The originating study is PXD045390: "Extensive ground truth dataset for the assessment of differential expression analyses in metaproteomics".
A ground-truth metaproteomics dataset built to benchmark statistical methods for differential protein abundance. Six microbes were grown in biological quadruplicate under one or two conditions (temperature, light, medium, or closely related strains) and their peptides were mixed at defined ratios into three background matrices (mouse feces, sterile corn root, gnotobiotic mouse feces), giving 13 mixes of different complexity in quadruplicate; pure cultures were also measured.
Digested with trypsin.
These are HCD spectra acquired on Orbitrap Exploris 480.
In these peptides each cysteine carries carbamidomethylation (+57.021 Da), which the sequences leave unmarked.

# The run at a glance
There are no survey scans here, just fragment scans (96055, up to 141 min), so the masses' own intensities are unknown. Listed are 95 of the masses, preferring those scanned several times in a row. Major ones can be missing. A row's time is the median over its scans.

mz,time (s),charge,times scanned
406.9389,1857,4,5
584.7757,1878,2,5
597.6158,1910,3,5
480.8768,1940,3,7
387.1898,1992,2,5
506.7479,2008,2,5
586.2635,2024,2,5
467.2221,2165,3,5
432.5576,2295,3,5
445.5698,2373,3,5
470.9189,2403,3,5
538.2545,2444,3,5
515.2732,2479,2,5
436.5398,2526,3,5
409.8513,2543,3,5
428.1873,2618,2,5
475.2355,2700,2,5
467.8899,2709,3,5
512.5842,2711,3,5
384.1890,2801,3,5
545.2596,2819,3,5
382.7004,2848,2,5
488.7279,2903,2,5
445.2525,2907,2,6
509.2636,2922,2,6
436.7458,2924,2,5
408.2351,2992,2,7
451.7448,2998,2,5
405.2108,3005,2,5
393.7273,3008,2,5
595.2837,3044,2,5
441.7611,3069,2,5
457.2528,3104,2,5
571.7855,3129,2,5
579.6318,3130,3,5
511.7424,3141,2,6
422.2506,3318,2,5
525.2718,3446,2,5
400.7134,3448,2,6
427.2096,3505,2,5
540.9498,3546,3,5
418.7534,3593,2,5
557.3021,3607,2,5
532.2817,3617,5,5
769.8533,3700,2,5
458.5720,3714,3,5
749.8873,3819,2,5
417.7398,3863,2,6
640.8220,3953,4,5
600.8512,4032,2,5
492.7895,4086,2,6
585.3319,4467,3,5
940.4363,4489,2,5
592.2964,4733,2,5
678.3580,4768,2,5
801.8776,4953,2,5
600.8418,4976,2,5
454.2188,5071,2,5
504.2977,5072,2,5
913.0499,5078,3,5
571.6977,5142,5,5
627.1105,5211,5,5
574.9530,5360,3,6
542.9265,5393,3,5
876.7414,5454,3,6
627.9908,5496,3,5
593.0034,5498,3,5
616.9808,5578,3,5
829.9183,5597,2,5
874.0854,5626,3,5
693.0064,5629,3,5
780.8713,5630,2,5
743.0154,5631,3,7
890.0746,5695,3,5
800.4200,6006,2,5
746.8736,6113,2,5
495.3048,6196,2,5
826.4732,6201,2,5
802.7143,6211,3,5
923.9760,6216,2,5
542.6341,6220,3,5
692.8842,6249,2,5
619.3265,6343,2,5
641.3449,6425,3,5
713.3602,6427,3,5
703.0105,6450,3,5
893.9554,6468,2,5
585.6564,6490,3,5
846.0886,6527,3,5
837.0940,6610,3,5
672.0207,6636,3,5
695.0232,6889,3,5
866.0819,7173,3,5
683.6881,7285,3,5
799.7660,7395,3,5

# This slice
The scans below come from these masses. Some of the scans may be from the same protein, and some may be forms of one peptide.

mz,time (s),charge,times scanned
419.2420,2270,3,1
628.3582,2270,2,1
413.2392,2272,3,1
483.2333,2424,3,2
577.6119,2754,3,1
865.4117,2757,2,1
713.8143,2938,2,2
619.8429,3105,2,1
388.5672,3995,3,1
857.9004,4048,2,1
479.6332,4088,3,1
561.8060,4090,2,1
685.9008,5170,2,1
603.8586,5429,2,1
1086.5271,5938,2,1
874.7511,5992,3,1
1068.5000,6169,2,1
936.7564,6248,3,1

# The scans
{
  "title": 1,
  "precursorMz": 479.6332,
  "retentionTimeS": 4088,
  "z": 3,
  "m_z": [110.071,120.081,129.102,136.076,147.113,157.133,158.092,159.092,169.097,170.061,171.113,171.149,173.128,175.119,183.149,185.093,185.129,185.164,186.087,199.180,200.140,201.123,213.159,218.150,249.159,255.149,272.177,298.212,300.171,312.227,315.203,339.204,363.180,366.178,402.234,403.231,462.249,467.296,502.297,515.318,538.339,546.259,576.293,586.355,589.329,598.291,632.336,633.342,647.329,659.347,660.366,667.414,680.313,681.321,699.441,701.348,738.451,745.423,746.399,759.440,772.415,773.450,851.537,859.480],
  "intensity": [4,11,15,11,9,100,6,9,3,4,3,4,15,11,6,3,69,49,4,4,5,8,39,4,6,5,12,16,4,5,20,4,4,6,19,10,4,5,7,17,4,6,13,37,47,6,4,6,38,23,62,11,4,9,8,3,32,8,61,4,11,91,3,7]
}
Peptide call: SLAKPVAAIAISPAK
How sure: 0.99
From: Ribokinase (Ec 2.7.1.15) (rbsK3, Q1MFZ7, Rhizobium johnstonii)
Assigned peaks:
y1-H2O+: 129.102
y1+: 147.113
a2+: 173.128
y2-H2O+: 200.140
b2+: 201.123
y2+: 218.150
b5++: 249.159
y3+: 315.203
y4+: 402.234
y5+: 515.318
y6+: 586.355
b7+: 667.414
y7+: 699.441
b8+: 738.451
b9+: 851.537
Another precursor seems to contribute: VLVANVMGR [z=2] - y1+ 175.119, b2+ 213.159, b3+ 312.227, y3+ 363.180, y4+ 462.249, y5+ 576.293, y6+ 647.329, y7+ 746.399, y8+ 859.480

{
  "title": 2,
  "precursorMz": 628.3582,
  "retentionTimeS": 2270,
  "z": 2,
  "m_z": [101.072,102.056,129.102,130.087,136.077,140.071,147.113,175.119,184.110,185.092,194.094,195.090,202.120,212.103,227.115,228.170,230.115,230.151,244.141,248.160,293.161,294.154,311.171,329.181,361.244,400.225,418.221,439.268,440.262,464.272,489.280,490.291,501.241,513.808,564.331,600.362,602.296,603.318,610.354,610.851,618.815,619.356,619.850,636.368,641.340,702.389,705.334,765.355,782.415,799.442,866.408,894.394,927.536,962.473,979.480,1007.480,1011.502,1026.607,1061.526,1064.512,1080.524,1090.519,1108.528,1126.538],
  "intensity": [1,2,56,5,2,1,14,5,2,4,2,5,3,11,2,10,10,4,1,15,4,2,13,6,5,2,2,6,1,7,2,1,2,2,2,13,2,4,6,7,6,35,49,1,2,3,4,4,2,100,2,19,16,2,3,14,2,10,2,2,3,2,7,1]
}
Peptide call: QTVKPVNVNTR
How sure: 0.99
From: Transmembrane protein (pRL120091, Q1M512, Rhizobium johnstonii)
Assigned peaks:
a1+: 101.072
y1+: 175.119
a2+: 202.120
b2-H2O+: 212.103
int. VK: 228.170
b2+: 230.115
y5-H2O++: 293.161
b3-H2O+: 311.171
b3+: 329.181
y7++: 400.225
b4-H2O+: 439.268
y8++: 464.272
y4+: 489.280
y9++: 513.808
y10++: 564.331
y5+: 603.318
prec-H2O++: 619.356
prec-NH3++: 619.850
b6-NH3+: 636.368
y6+: 702.389
y7-NH3+: 782.415
y7+: 799.442
y8+: 927.536
y9+: 1026.607
Another precursor seems to contribute: SRQETYELTK [z=2] - y1+ 147.113, b2+ 244.141, y2+ 248.160, y3+ 361.244, y4+ 490.291, b4+ 501.241, b6+ 765.355, b7+ 894.394, b8+ 1007.480, y8+ 1011.502, b9+ 1108.528

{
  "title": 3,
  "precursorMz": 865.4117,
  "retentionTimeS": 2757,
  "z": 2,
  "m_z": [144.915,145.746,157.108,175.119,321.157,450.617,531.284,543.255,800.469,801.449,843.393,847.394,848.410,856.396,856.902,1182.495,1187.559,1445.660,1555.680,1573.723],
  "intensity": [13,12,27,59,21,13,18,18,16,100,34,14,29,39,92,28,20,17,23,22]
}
Peptide call: RQEESGSYGSTPIYR
How sure: 0.90
From: Transmembrane protein (pRL120091, Q1M512, Rhizobium johnstonii)
Assigned peaks:
y1-H2O+: 157.108
y1+: 175.119
y2-NH3+: 321.157
y4-NH3+: 531.284
b4+: 543.255
prec-H2O++: 856.396
prec-NH3++: 856.902
b11+: 1182.495
y11+: 1187.559
y13+: 1445.660
b14+: 1555.680
y14+: 1573.723

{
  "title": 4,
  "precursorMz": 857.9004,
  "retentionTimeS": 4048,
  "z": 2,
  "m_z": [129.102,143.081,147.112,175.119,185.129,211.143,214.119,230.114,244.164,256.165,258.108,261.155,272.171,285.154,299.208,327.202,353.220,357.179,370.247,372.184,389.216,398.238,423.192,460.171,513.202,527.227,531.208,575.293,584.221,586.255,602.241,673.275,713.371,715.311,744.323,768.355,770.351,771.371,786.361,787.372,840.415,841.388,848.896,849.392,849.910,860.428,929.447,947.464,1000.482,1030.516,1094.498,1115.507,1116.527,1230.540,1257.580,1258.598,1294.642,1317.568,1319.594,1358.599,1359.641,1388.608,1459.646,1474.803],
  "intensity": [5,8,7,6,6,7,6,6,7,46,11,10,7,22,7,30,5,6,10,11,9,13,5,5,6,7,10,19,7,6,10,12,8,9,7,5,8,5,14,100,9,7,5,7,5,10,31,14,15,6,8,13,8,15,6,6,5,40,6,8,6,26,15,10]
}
Peptide call: AAIAASDDAAAPDWQNK
How sure: 0.99
From: Transmembrane protein (RL0047, Q1MNB7, Rhizobium johnstonii)
Assigned peaks:
y1-H2O+: 129.102
b2+: 143.081
y1+: 147.112
int. AI: 185.129
int. AAA: 214.119
int. AAS: 230.114
b3+: 256.165
int. DAA: 258.108
y2+: 261.155
a4+: 299.208
b4+: 327.202
a5+: 370.247
y3-NH3+: 372.184
y3+: 389.216
b5+: 398.238
int. PDWQ: 527.227
y4+: 575.293
b9-H2O+: 768.355
y6-NH3+: 770.351
b9+: 786.361
y6+: 787.372
y7-NH3+: 841.388
prec-H2O++: 848.896
prec-NH3++: 849.392
y8+: 929.447
y9+: 1000.482
y10+: 1115.507
y11+: 1230.540
y12+: 1317.568
y13+: 1388.608
y14+: 1459.646

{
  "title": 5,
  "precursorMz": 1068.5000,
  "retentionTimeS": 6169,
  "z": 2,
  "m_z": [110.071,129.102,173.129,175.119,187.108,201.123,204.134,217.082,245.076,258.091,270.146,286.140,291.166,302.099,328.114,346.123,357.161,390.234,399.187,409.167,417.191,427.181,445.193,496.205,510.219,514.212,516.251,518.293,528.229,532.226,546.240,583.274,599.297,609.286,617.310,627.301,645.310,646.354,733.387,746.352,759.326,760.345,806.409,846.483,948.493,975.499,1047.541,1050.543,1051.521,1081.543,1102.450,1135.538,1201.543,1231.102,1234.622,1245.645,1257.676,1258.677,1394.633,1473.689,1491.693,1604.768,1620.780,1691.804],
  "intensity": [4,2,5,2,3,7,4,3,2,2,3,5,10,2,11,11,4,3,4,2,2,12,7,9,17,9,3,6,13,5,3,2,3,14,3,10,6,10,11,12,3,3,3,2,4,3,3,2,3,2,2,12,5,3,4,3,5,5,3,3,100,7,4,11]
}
Peptide call: EDTVSLPCVCELSGAGAVSGK
How sure: 0.99
From: Solute-binding component of ABC transporter (RL2844, Q1MFE0, Rhizobium johnstonii)
Assigned peaks:
y1-H2O+: 129.102
int. TV-CO: 173.129
y2-NH3+: 187.108
int. TV: 201.123
y2+: 204.134
a2+: 217.082
b2+: 245.076
int. PC: 258.091
y3+: 291.166
b3-H2O+: 328.114
b3+: 346.123
int. PCV: 357.161
y4+: 390.234
b4-H2O+: 427.181
b4+: 445.193
b5-H2O+: 514.212
y6+: 518.293
b5+: 532.226
y13-NH3++: 609.286
a6+: 617.310
b6-H2O+: 627.301
b6+: 645.310
y8+: 646.354
y9+: 733.387
y15++: 746.352
y11+: 975.499
y12+: 1135.538
y13+: 1234.622
y14+: 1394.633
y15-H2O+: 1473.689
y15+: 1491.693
y16+: 1604.768
y17+: 1691.804

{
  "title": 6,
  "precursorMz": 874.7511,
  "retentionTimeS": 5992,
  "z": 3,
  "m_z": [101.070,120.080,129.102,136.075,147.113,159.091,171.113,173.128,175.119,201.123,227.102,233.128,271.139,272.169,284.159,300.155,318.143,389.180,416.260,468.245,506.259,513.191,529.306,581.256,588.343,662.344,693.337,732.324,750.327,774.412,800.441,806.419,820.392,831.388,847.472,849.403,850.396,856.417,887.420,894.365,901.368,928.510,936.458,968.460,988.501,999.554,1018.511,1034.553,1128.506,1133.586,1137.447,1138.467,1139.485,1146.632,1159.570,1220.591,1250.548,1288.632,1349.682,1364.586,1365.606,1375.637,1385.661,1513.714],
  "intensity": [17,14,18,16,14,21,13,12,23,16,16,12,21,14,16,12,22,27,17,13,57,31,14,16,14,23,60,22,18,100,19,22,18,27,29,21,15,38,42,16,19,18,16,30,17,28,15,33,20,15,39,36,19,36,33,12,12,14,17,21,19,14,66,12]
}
Peptide call: VAEFTDSVPYGAPEGNDVGETAGALR
How sure: 0.99
From: Two-component response regulator transcriptional regulatory protein (RL1514, Q1MJ51, Rhizobium johnstonii)
Assigned peaks:
Imm-F: 120.080
Imm-Y: 136.075
b2+: 171.113
y1+: 175.119
int. SVP: 284.159
b3+: 300.155
int. PYG: 318.143
int. PYGA: 389.180
y4+: 416.260
int. PEGND: 513.191
y6+: 588.343
y14++: 693.337
b7-H2O+: 732.324
b7+: 750.327
y8+: 774.412
b8-H2O+: 831.388
b8+: 849.403
y18++: 887.420
y10+: 988.501
y12+: 1159.570
y13+: 1288.632
y14+: 1385.661
y16+: 1513.714

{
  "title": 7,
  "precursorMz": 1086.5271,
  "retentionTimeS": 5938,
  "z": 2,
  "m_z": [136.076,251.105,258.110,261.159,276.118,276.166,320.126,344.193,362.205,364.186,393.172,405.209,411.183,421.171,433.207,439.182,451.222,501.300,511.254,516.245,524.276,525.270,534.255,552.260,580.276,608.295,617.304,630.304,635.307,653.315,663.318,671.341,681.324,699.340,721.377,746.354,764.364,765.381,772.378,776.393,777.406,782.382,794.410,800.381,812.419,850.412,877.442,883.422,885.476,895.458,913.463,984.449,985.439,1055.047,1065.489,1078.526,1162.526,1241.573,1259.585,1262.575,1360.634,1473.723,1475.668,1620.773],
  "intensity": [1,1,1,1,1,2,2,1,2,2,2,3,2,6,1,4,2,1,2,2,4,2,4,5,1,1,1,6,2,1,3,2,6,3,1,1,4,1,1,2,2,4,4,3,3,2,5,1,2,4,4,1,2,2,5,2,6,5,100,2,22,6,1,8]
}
Peptide call: TSSYIFLTPPGGTSATADETR
How sure: 0.99
From: Transmembrane protein (RL0047, Q1MNB7, Rhizobium johnstonii)
Assigned peaks:
Imm-Y: 136.076
int. SY: 251.105
b3-H2O+: 258.110
int. IF: 261.159
b3+: 276.118
y2+: 276.166
int. FLT: 362.205
int. SYI: 364.186
y3+: 405.209
b4-H2O+: 421.171
b4+: 439.182
int. SSYI: 451.222
int. SYIF: 511.254
b5-H2O+: 534.255
b5+: 552.260
y13++: 630.304
a6+: 671.341
b6-H2O+: 681.324
b6+: 699.340
b7-H2O+: 794.410
b7+: 812.419
a8+: 885.476
b8-H2O+: 895.458
b8+: 913.463
y11+: 1065.489
y12+: 1162.526
y13-H2O+: 1241.573
y13+: 1259.585
y14+: 1360.634
y15+: 1473.723
y16+: 1620.773

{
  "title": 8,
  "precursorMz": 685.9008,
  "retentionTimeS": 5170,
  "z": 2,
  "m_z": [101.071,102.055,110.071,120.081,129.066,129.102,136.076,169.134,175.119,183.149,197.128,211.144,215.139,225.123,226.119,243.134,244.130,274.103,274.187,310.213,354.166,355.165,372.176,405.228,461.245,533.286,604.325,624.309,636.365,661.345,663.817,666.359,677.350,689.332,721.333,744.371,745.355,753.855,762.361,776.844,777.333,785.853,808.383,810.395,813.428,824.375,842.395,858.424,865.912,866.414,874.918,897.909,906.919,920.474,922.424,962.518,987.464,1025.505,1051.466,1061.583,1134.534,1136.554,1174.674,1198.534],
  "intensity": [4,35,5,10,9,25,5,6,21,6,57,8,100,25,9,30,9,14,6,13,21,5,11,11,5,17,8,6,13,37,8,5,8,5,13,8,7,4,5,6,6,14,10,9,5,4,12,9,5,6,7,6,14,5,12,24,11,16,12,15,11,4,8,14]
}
Peptide call: VPLVGEVTLTSQK
How sure: 0.90
From: Solute-binding component of ABC transporter (RL2844, Q1MFE0, Rhizobium johnstonii)
Assigned peaks:
Imm-Q: 101.071
Imm-E: 102.055
y1-H2O+: 129.102
a2+: 169.134
b2+: 197.128
b3+: 310.213
y12++: 636.365
y9+: 962.518
y10+: 1061.583
y11+: 1174.674
Another precursor seems to contribute: EIELEDKFENM(ox)GAQMVR [z=3] - y1+ 175.119, b2+ 243.134, y2+ 274.187, b3+ 372.176, y3+ 405.228, y4+ 533.286, y5+ 604.325, y6+ 661.345, y7+ 808.383, y8+ 922.424, y9+ 1051.466, y10+ 1198.534

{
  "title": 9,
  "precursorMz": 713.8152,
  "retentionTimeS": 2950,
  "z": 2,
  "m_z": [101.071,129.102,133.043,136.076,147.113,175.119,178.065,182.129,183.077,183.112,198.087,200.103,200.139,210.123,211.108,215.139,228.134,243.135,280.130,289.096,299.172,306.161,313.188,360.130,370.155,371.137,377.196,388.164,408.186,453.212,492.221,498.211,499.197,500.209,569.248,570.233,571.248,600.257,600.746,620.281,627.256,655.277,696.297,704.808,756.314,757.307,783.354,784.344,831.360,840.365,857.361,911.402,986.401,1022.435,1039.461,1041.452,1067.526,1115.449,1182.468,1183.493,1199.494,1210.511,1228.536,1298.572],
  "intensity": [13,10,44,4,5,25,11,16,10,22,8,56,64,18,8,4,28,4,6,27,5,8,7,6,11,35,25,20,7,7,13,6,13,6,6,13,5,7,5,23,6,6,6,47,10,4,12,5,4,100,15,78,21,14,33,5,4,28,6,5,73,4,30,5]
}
Peptide call: QVCQAGYQDAMR
How sure: 0.99
From: Transmembrane protein (pRL120091, Q1M512, Rhizobium johnstonii)
Assigned peaks:
a1+: 101.071
Imm-C(cam): 133.043
Imm-Y: 136.076
y1+: 175.119
int. QA: 200.103
a2+: 200.139
b2-H2O+: 210.123
b2-NH3+: 211.108
b2+: 228.134
int. CQ: 289.096
y2+: 306.161
int. CQA: 360.130
b3-H2O+: 370.155
b3-NH3+: 371.137
y3+: 377.196
b3+: 388.164
y4+: 492.221
b4-H2O+: 498.211
b4-NH3+: 499.197
b5-H2O+: 569.248
b5-NH3+: 570.233
y5+: 620.281
b6-NH3+: 627.256
prec-H2O++: 704.808
y7+: 840.365
y8+: 911.402
y9-NH3+: 1022.435
y9+: 1039.461
y10-NH3+: 1182.468
y10+: 1199.494

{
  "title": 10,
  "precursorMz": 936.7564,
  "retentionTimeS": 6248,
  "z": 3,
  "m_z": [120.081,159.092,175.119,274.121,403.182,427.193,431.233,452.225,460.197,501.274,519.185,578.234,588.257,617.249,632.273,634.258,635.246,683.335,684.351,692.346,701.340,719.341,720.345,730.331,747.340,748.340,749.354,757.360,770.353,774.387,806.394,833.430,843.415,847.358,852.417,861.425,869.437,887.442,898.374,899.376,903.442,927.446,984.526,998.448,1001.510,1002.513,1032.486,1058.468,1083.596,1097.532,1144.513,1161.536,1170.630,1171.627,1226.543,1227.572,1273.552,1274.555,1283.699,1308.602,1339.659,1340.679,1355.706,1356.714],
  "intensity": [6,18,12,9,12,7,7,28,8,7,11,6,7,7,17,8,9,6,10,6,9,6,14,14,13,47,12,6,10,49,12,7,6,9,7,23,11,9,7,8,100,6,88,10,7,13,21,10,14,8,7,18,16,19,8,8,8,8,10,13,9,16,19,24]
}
Peptide call: ICGETAPGASNPGTWFEEPGGGGFNAAR as its M+1 isotope
How sure: 0.90
From: Ribokinase (Ec 2.7.1.15) (rbsK3, Q1MFZ7, Rhizobium johnstonii)
Assigned peaks:
Imm-F: 120.081
Imm-W: 159.092
y1+: 175.119
b2+: 274.121
int. PGASN: 427.193
y4+: 431.233
y10++: 452.225
b6+: 632.273
y7+: 692.346
y8+: 749.354
y9+: 806.394
y10+: 903.442
y11+: 1032.486
b11+: 1058.468
y12-NH3+: 1144.513
y12+: 1161.536
y13+: 1308.602

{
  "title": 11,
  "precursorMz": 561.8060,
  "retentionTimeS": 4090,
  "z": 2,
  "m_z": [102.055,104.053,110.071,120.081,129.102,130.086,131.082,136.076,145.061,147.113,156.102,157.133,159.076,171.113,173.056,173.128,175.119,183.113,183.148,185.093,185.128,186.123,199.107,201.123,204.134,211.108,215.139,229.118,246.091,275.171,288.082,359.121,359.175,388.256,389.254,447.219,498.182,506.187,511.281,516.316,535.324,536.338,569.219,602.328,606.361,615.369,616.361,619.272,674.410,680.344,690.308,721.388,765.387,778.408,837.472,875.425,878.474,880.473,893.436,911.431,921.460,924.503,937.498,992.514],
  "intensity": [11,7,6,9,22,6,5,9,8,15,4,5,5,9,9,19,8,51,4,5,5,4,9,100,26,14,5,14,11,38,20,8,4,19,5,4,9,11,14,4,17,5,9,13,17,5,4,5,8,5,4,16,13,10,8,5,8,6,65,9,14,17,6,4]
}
Peptide call: TPSYTAIIEK
How sure: 0.90
From: Ribokinase (Ec 2.7.1.15) (rbsK3, Q1MFZ7, Rhizobium johnstonii)
Assigned peaks:
Imm-E: 102.055
y1-H2O+: 129.102
y1-NH3+: 130.086
Imm-Y: 136.076
y1+: 147.113
a2+: 171.113
b2+: 199.107
y9++: 511.281
y6+: 674.410
y7+: 837.472
y8+: 924.503

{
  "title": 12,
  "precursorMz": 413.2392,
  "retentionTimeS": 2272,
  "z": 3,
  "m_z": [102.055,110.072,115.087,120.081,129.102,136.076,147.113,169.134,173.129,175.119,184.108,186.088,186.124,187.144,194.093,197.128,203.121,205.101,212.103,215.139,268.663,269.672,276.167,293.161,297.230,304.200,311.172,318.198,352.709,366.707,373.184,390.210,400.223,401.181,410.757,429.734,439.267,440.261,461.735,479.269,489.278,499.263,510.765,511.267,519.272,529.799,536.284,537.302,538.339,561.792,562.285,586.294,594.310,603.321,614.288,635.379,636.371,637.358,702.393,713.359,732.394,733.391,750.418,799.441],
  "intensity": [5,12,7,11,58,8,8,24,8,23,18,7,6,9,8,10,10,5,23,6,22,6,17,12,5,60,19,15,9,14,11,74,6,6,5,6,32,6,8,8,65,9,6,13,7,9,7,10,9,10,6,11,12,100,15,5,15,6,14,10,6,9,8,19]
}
Relative to scan 2, this peptide measures about 18.01 Da lighter. The peaks in common include that scan's y1+, y4+, y5+, y6+, y7+ and y7++. Shifted by that mass: that scan's b2+ to 212.103, b3+ to 311.172.
Peptide call: QT(-h2o)VKPVNVNTR
How sure: 0.85
From: Transmembrane protein (pRL120091, Q1M512, Rhizobium johnstonii)
Assigned peaks:
int. PV-CO: 169.134
y1+: 175.119
a2+: 184.108
b2-H2O+: 194.093
int. PV: 197.128
b2+: 212.103
b5++: 268.663
y2+: 276.167
b3-H2O+: 293.161
b3+: 311.172
b6++: 318.198
b7-NH3++: 366.707
y3-NH3+: 373.184
y3+: 390.210
y7++: 400.223
b4+: 439.267
y4+: 489.278
y5-NH3+: 586.294
y5+: 603.321
y6+: 702.393
y7+: 799.441

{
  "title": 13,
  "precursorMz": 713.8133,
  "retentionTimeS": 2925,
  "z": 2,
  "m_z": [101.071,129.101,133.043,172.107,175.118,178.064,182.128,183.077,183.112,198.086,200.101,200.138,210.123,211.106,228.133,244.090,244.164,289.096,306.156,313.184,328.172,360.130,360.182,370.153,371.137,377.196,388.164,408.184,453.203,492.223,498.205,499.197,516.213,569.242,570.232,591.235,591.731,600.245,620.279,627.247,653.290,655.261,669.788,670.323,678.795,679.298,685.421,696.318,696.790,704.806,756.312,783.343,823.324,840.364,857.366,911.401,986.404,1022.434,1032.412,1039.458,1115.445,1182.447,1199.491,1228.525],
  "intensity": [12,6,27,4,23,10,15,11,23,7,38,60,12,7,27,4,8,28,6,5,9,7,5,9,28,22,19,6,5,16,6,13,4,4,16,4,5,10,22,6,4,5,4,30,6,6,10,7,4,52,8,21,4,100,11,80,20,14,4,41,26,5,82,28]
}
The same precursor as scan 9 and at about the same time. Recurring here: that scan's y2+, y3+, y4+, y5+, y7+, y8+, y9+ and y10+.
Peptide call: QVCQAGYQDAMR
How sure: 0.99
From: Transmembrane protein (pRL120091, Q1M512, Rhizobium johnstonii)
Assigned peaks:
a1+: 101.071
Imm-C(cam): 133.043
y1+: 175.118
a2+: 200.138
b2-H2O+: 210.123
b2-NH3+: 211.106
b2+: 228.133
int. QD: 244.090
int. CQ: 289.096
y2+: 306.156
int. CQA: 360.130
b3-H2O+: 370.153
b3-NH3+: 371.137
y3+: 377.196
b3+: 388.164
y4+: 492.223
b4-NH3+: 499.197
b5-NH3+: 570.232
y10-NH3++: 591.731
y10++: 600.245
y5+: 620.279
b6-NH3+: 627.247
prec-H2O++: 704.806
y6+: 783.343
y7+: 840.364
y8+: 911.401
y9-NH3+: 1022.434
b9-H2O+: 1032.412
y9+: 1039.458
y10+: 1199.491
Another precursor seems to contribute: AQIEETTSDYDR [z=2] - b2+ 200.101, b3+ 313.184, y6+ 756.312, y7+ 857.366, y8+ 986.404, y9+ 1115.445, y10+ 1228.525

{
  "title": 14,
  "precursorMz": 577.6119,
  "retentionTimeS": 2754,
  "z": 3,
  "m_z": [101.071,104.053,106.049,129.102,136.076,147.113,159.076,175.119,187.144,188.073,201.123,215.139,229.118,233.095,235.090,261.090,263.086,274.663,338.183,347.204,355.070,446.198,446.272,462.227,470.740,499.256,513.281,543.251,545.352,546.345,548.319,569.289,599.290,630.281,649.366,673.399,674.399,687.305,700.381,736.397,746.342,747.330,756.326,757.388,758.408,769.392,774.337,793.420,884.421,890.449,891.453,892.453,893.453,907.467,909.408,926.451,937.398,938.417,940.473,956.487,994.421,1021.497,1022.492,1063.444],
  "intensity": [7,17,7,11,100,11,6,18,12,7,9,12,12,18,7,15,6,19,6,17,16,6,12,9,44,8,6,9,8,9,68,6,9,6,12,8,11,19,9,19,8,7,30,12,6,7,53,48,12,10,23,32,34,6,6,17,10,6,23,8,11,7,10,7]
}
Peptide call: RQEESGSYGSTPIYR as its M+1 isotope
How sure: 0.99
From: Transmembrane protein (pRL120091, Q1M512, Rhizobium johnstonii)
Assigned peaks:
Imm-Q: 101.071
Imm-Y: 136.076
y1+: 175.119
y4++: 274.663
y2+: 338.183
b4+: 543.251
y4+: 548.319
b5+: 630.281
y5+: 649.366
b6+: 687.305
y6+: 736.397
a7+: 746.342
b7-H2O+: 756.326
b7+: 774.337
y7+: 793.420
a8+: 909.408
b8+: 937.398
y8+: 956.487
b9+: 994.421
b10-H2O+: 1063.444

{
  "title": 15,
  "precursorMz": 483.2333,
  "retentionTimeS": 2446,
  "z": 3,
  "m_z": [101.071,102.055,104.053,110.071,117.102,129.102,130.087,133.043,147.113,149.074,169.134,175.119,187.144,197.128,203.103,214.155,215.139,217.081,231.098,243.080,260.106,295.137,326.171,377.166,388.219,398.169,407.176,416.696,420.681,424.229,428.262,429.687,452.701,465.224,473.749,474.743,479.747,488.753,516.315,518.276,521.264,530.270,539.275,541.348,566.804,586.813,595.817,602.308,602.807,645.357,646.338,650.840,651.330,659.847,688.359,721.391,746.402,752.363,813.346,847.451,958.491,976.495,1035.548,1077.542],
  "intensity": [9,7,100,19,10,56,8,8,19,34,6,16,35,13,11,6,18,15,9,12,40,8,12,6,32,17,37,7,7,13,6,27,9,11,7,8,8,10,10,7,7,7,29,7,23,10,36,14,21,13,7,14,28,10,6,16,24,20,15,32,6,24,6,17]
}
Peptide call: unassigned
Several fragments fit a peptide of similar m/z: MQLTETTEKPSGK [z=3] - y1+ 147.113, b2+ 260.106, y4+ 388.219, y5+ 516.315, y6+ 645.357, y7+ 746.402, y8+ 847.451, y9+ 976.495, y10+ 1077.542

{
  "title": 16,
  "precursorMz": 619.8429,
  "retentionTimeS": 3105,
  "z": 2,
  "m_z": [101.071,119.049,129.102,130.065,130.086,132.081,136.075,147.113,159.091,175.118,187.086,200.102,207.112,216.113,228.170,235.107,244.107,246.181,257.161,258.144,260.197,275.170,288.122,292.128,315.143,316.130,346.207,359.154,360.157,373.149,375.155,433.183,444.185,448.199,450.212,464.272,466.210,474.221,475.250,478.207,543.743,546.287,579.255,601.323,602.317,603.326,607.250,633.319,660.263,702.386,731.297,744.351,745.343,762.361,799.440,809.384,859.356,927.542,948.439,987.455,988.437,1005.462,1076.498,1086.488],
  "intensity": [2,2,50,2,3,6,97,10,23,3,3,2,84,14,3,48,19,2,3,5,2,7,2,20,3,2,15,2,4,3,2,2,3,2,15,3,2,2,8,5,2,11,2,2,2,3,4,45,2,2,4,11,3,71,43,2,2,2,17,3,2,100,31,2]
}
Against scan 2, the neutral mass is about 17.03 Da lighter. Recurring here: scan 2's y1+, y5+, y6+, y7+, y8+ and y8++.
Peptide call: (pyro)-QTVKPVNVNTR
How sure: 0.60
From: Transmembrane protein (pRL120091, Q1M512, Rhizobium johnstonii), if the peptide is right
Assigned peaks:
Imm-Q: 101.071
y1+: 175.118
y8++: 464.272
y5+: 603.326
y6+: 702.386
y7+: 799.440
y8+: 927.542
Another precursor seems to contribute: YAGWESAEAQK [z=2] - y1+ 147.113, b2+ 235.107, y2+ 275.170, b3+ 292.128, y3+ 346.207, y4+ 475.250, b4+ 478.207, y5+ 546.287, b5+ 607.250, y6+ 633.319, y7+ 762.361, y8+ 948.439, y9+ 1005.462, y10+ 1076.498

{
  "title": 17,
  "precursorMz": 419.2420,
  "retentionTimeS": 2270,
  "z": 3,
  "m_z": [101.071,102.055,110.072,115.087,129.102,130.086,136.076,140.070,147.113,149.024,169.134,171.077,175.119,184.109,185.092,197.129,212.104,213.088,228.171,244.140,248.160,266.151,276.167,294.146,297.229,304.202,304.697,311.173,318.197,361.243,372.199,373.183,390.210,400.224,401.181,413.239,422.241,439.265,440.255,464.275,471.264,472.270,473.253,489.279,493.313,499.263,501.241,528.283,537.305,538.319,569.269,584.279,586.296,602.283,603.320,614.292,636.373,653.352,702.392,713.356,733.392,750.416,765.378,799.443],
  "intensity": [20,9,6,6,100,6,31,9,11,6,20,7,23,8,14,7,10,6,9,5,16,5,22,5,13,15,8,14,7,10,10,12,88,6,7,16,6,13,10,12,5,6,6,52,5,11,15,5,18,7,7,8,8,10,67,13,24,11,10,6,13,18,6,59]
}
The same neutral mass as scan 2, in a different charge state and at about the same time. Recurring here: scan 2's y1+, y4+, y5+, y6+, y7+, y7++ and y8++.
Peptide call: QTVKPVNVNTR
How sure: 0.99
From: Transmembrane protein (pRL120091, Q1M512, Rhizobium johnstonii)
Assigned peaks:
a1+: 101.071
int. PV-CO: 169.134
y1+: 175.119
int. PV: 197.129
b2-H2O+: 212.104
b2-NH3+: 213.088
int. VK: 228.171
y2+: 276.167
b3-H2O+: 311.173
b6-H2O++: 318.197
y3-H2O+: 372.199
y3-NH3+: 373.183
y3+: 390.210
y7++: 400.224
prec-H2O+++: 413.239
b4-H2O+: 439.265
b4-NH3+: 440.255
y8++: 464.275
y4-H2O+: 471.264
y4+: 489.279
b5-NH3+: 537.305
y5-NH3+: 586.296
y5+: 603.320
b6-NH3+: 636.373
y6+: 702.392
b7-NH3+: 750.416
y7+: 799.443

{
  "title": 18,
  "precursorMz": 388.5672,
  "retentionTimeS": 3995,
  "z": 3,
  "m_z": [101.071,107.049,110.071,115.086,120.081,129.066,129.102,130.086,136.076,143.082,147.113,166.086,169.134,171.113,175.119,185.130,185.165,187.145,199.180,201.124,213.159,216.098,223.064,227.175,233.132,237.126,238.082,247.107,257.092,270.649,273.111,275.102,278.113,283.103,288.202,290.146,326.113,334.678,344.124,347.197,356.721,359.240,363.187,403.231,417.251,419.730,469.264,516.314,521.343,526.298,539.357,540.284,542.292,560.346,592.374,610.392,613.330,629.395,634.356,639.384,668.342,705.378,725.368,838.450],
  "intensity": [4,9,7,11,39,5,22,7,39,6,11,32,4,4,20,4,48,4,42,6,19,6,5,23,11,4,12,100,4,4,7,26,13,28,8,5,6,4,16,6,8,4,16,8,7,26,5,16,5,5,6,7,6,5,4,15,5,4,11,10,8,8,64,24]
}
Peptide call: ILVLGGAHIDR
How sure: 0.99
From: Ribokinase (Ec 2.7.1.15) (rbsK3, Q1MFZ7, Rhizobium johnstonii)
Assigned peaks:
Imm-H: 110.071
y1+: 175.119
a2+: 199.180
b2+: 227.175
y4++: 270.649
y2+: 290.146
y6++: 334.678
y7++: 363.187
y3+: 403.231
y8++: 419.730
y9++: 469.264
y4+: 540.284
y6+: 668.342
y7+: 725.368
y8+: 838.450

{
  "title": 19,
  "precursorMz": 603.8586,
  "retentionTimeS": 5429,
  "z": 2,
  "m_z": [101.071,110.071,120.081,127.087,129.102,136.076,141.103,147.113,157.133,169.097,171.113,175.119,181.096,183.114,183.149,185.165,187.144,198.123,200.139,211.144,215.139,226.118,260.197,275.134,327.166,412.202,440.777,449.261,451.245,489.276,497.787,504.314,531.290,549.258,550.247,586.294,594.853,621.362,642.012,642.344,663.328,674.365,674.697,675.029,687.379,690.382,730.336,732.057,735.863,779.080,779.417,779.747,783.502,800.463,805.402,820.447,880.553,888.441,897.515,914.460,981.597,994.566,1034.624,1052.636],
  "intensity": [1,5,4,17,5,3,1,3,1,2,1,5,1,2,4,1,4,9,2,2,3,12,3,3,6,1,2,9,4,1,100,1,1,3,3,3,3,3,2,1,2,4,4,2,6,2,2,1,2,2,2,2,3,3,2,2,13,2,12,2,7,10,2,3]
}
Peptide call: no reliable match
Several fragments fit a peptide of similar m/z: LTPPLGVLQDR [z=2] - y1+ 175.119, b2+ 215.139, y4+ 531.290, y6+ 687.379, y7+ 800.463, y8+ 897.515, y9+ 994.566

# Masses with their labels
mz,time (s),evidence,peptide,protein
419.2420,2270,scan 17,QTVKPVNVNTR,Transmembrane protein (Q1M512)
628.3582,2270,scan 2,QTVKPVNVNTR,Transmembrane protein (Q1M512)
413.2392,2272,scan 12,QT(-h2o)VKPVNVNTR,Transmembrane protein (Q1M512)
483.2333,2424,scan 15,unassigned,-
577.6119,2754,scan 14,RQEESGSYGSTPIYR as its M+1 isotope,Transmembrane protein (Q1M512)
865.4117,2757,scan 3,RQEESGSYGSTPIYR,Transmembrane protein (Q1M512)
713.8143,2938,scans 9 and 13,QVCQAGYQDAMR,Transmembrane protein (Q1M512)
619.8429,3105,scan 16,(pyro)-QTVKPVNVNTR (uncertain),"Transmembrane protein (Q1M512), if the peptide is right"
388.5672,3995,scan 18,ILVLGGAHIDR,rbsK3
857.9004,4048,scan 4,AAIAASDDAAAPDWQNK,Transmembrane protein (Q1MNB7)
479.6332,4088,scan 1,SLAKPVAAIAISPAK,rbsK3
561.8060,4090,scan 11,TPSYTAIIEK,rbsK3
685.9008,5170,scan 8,VPLVGEVTLTSQK,Solute-binding component of ABC transporter (Q1MFE0)
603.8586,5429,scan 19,unassigned,-
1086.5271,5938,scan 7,TSSYIFLTPPGGTSATADETR,Transmembrane protein (Q1MNB7)
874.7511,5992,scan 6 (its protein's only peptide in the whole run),VAEFTDSVPYGAPEGNDVGETAGALR,Two-component response regulator transcriptional regulatory protein (Q1MJ51) (rests on one peptide)
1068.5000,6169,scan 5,EDTVSLPCVCELSGAGAVSGK,Solute-binding component of ABC transporter (Q1MFE0)
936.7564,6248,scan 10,ICGETAPGASNPGTWFEEPGGGGFNAAR as its M+1 isotope,rbsK3

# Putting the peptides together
- Scans 1, 10, 11 and 18: 4 peptides of Ribokinase (Ec 2.7.1.15) (rbsK3, Q1MFZ7, Rhizobium johnstonii). These scans cover residues 5-15, 19-46, 91-100 and 157-171 of its 314 residues.
- Scans 2, 3, 9, 12, 13, 14 and 17: 3 peptides of Transmembrane protein (pRL120091, Q1M512, Rhizobium johnstonii). These scans cover residues 52-63, 131-145 and 170-180 of its 197 residues. Scan 16 may belong here too.
- Scans 4 and 7: 2 peptides of Transmembrane protein (RL0047, Q1MNB7, Rhizobium johnstonii). These scans cover residues 2-22 and 123-139 of its 161 residues.
- Scans 5 and 8: 2 peptides of Solute-binding component of ABC transporter (RL2844, Q1MFE0, Rhizobium johnstonii). These scans cover residues 28-48 and 247-259 of its 382 residues.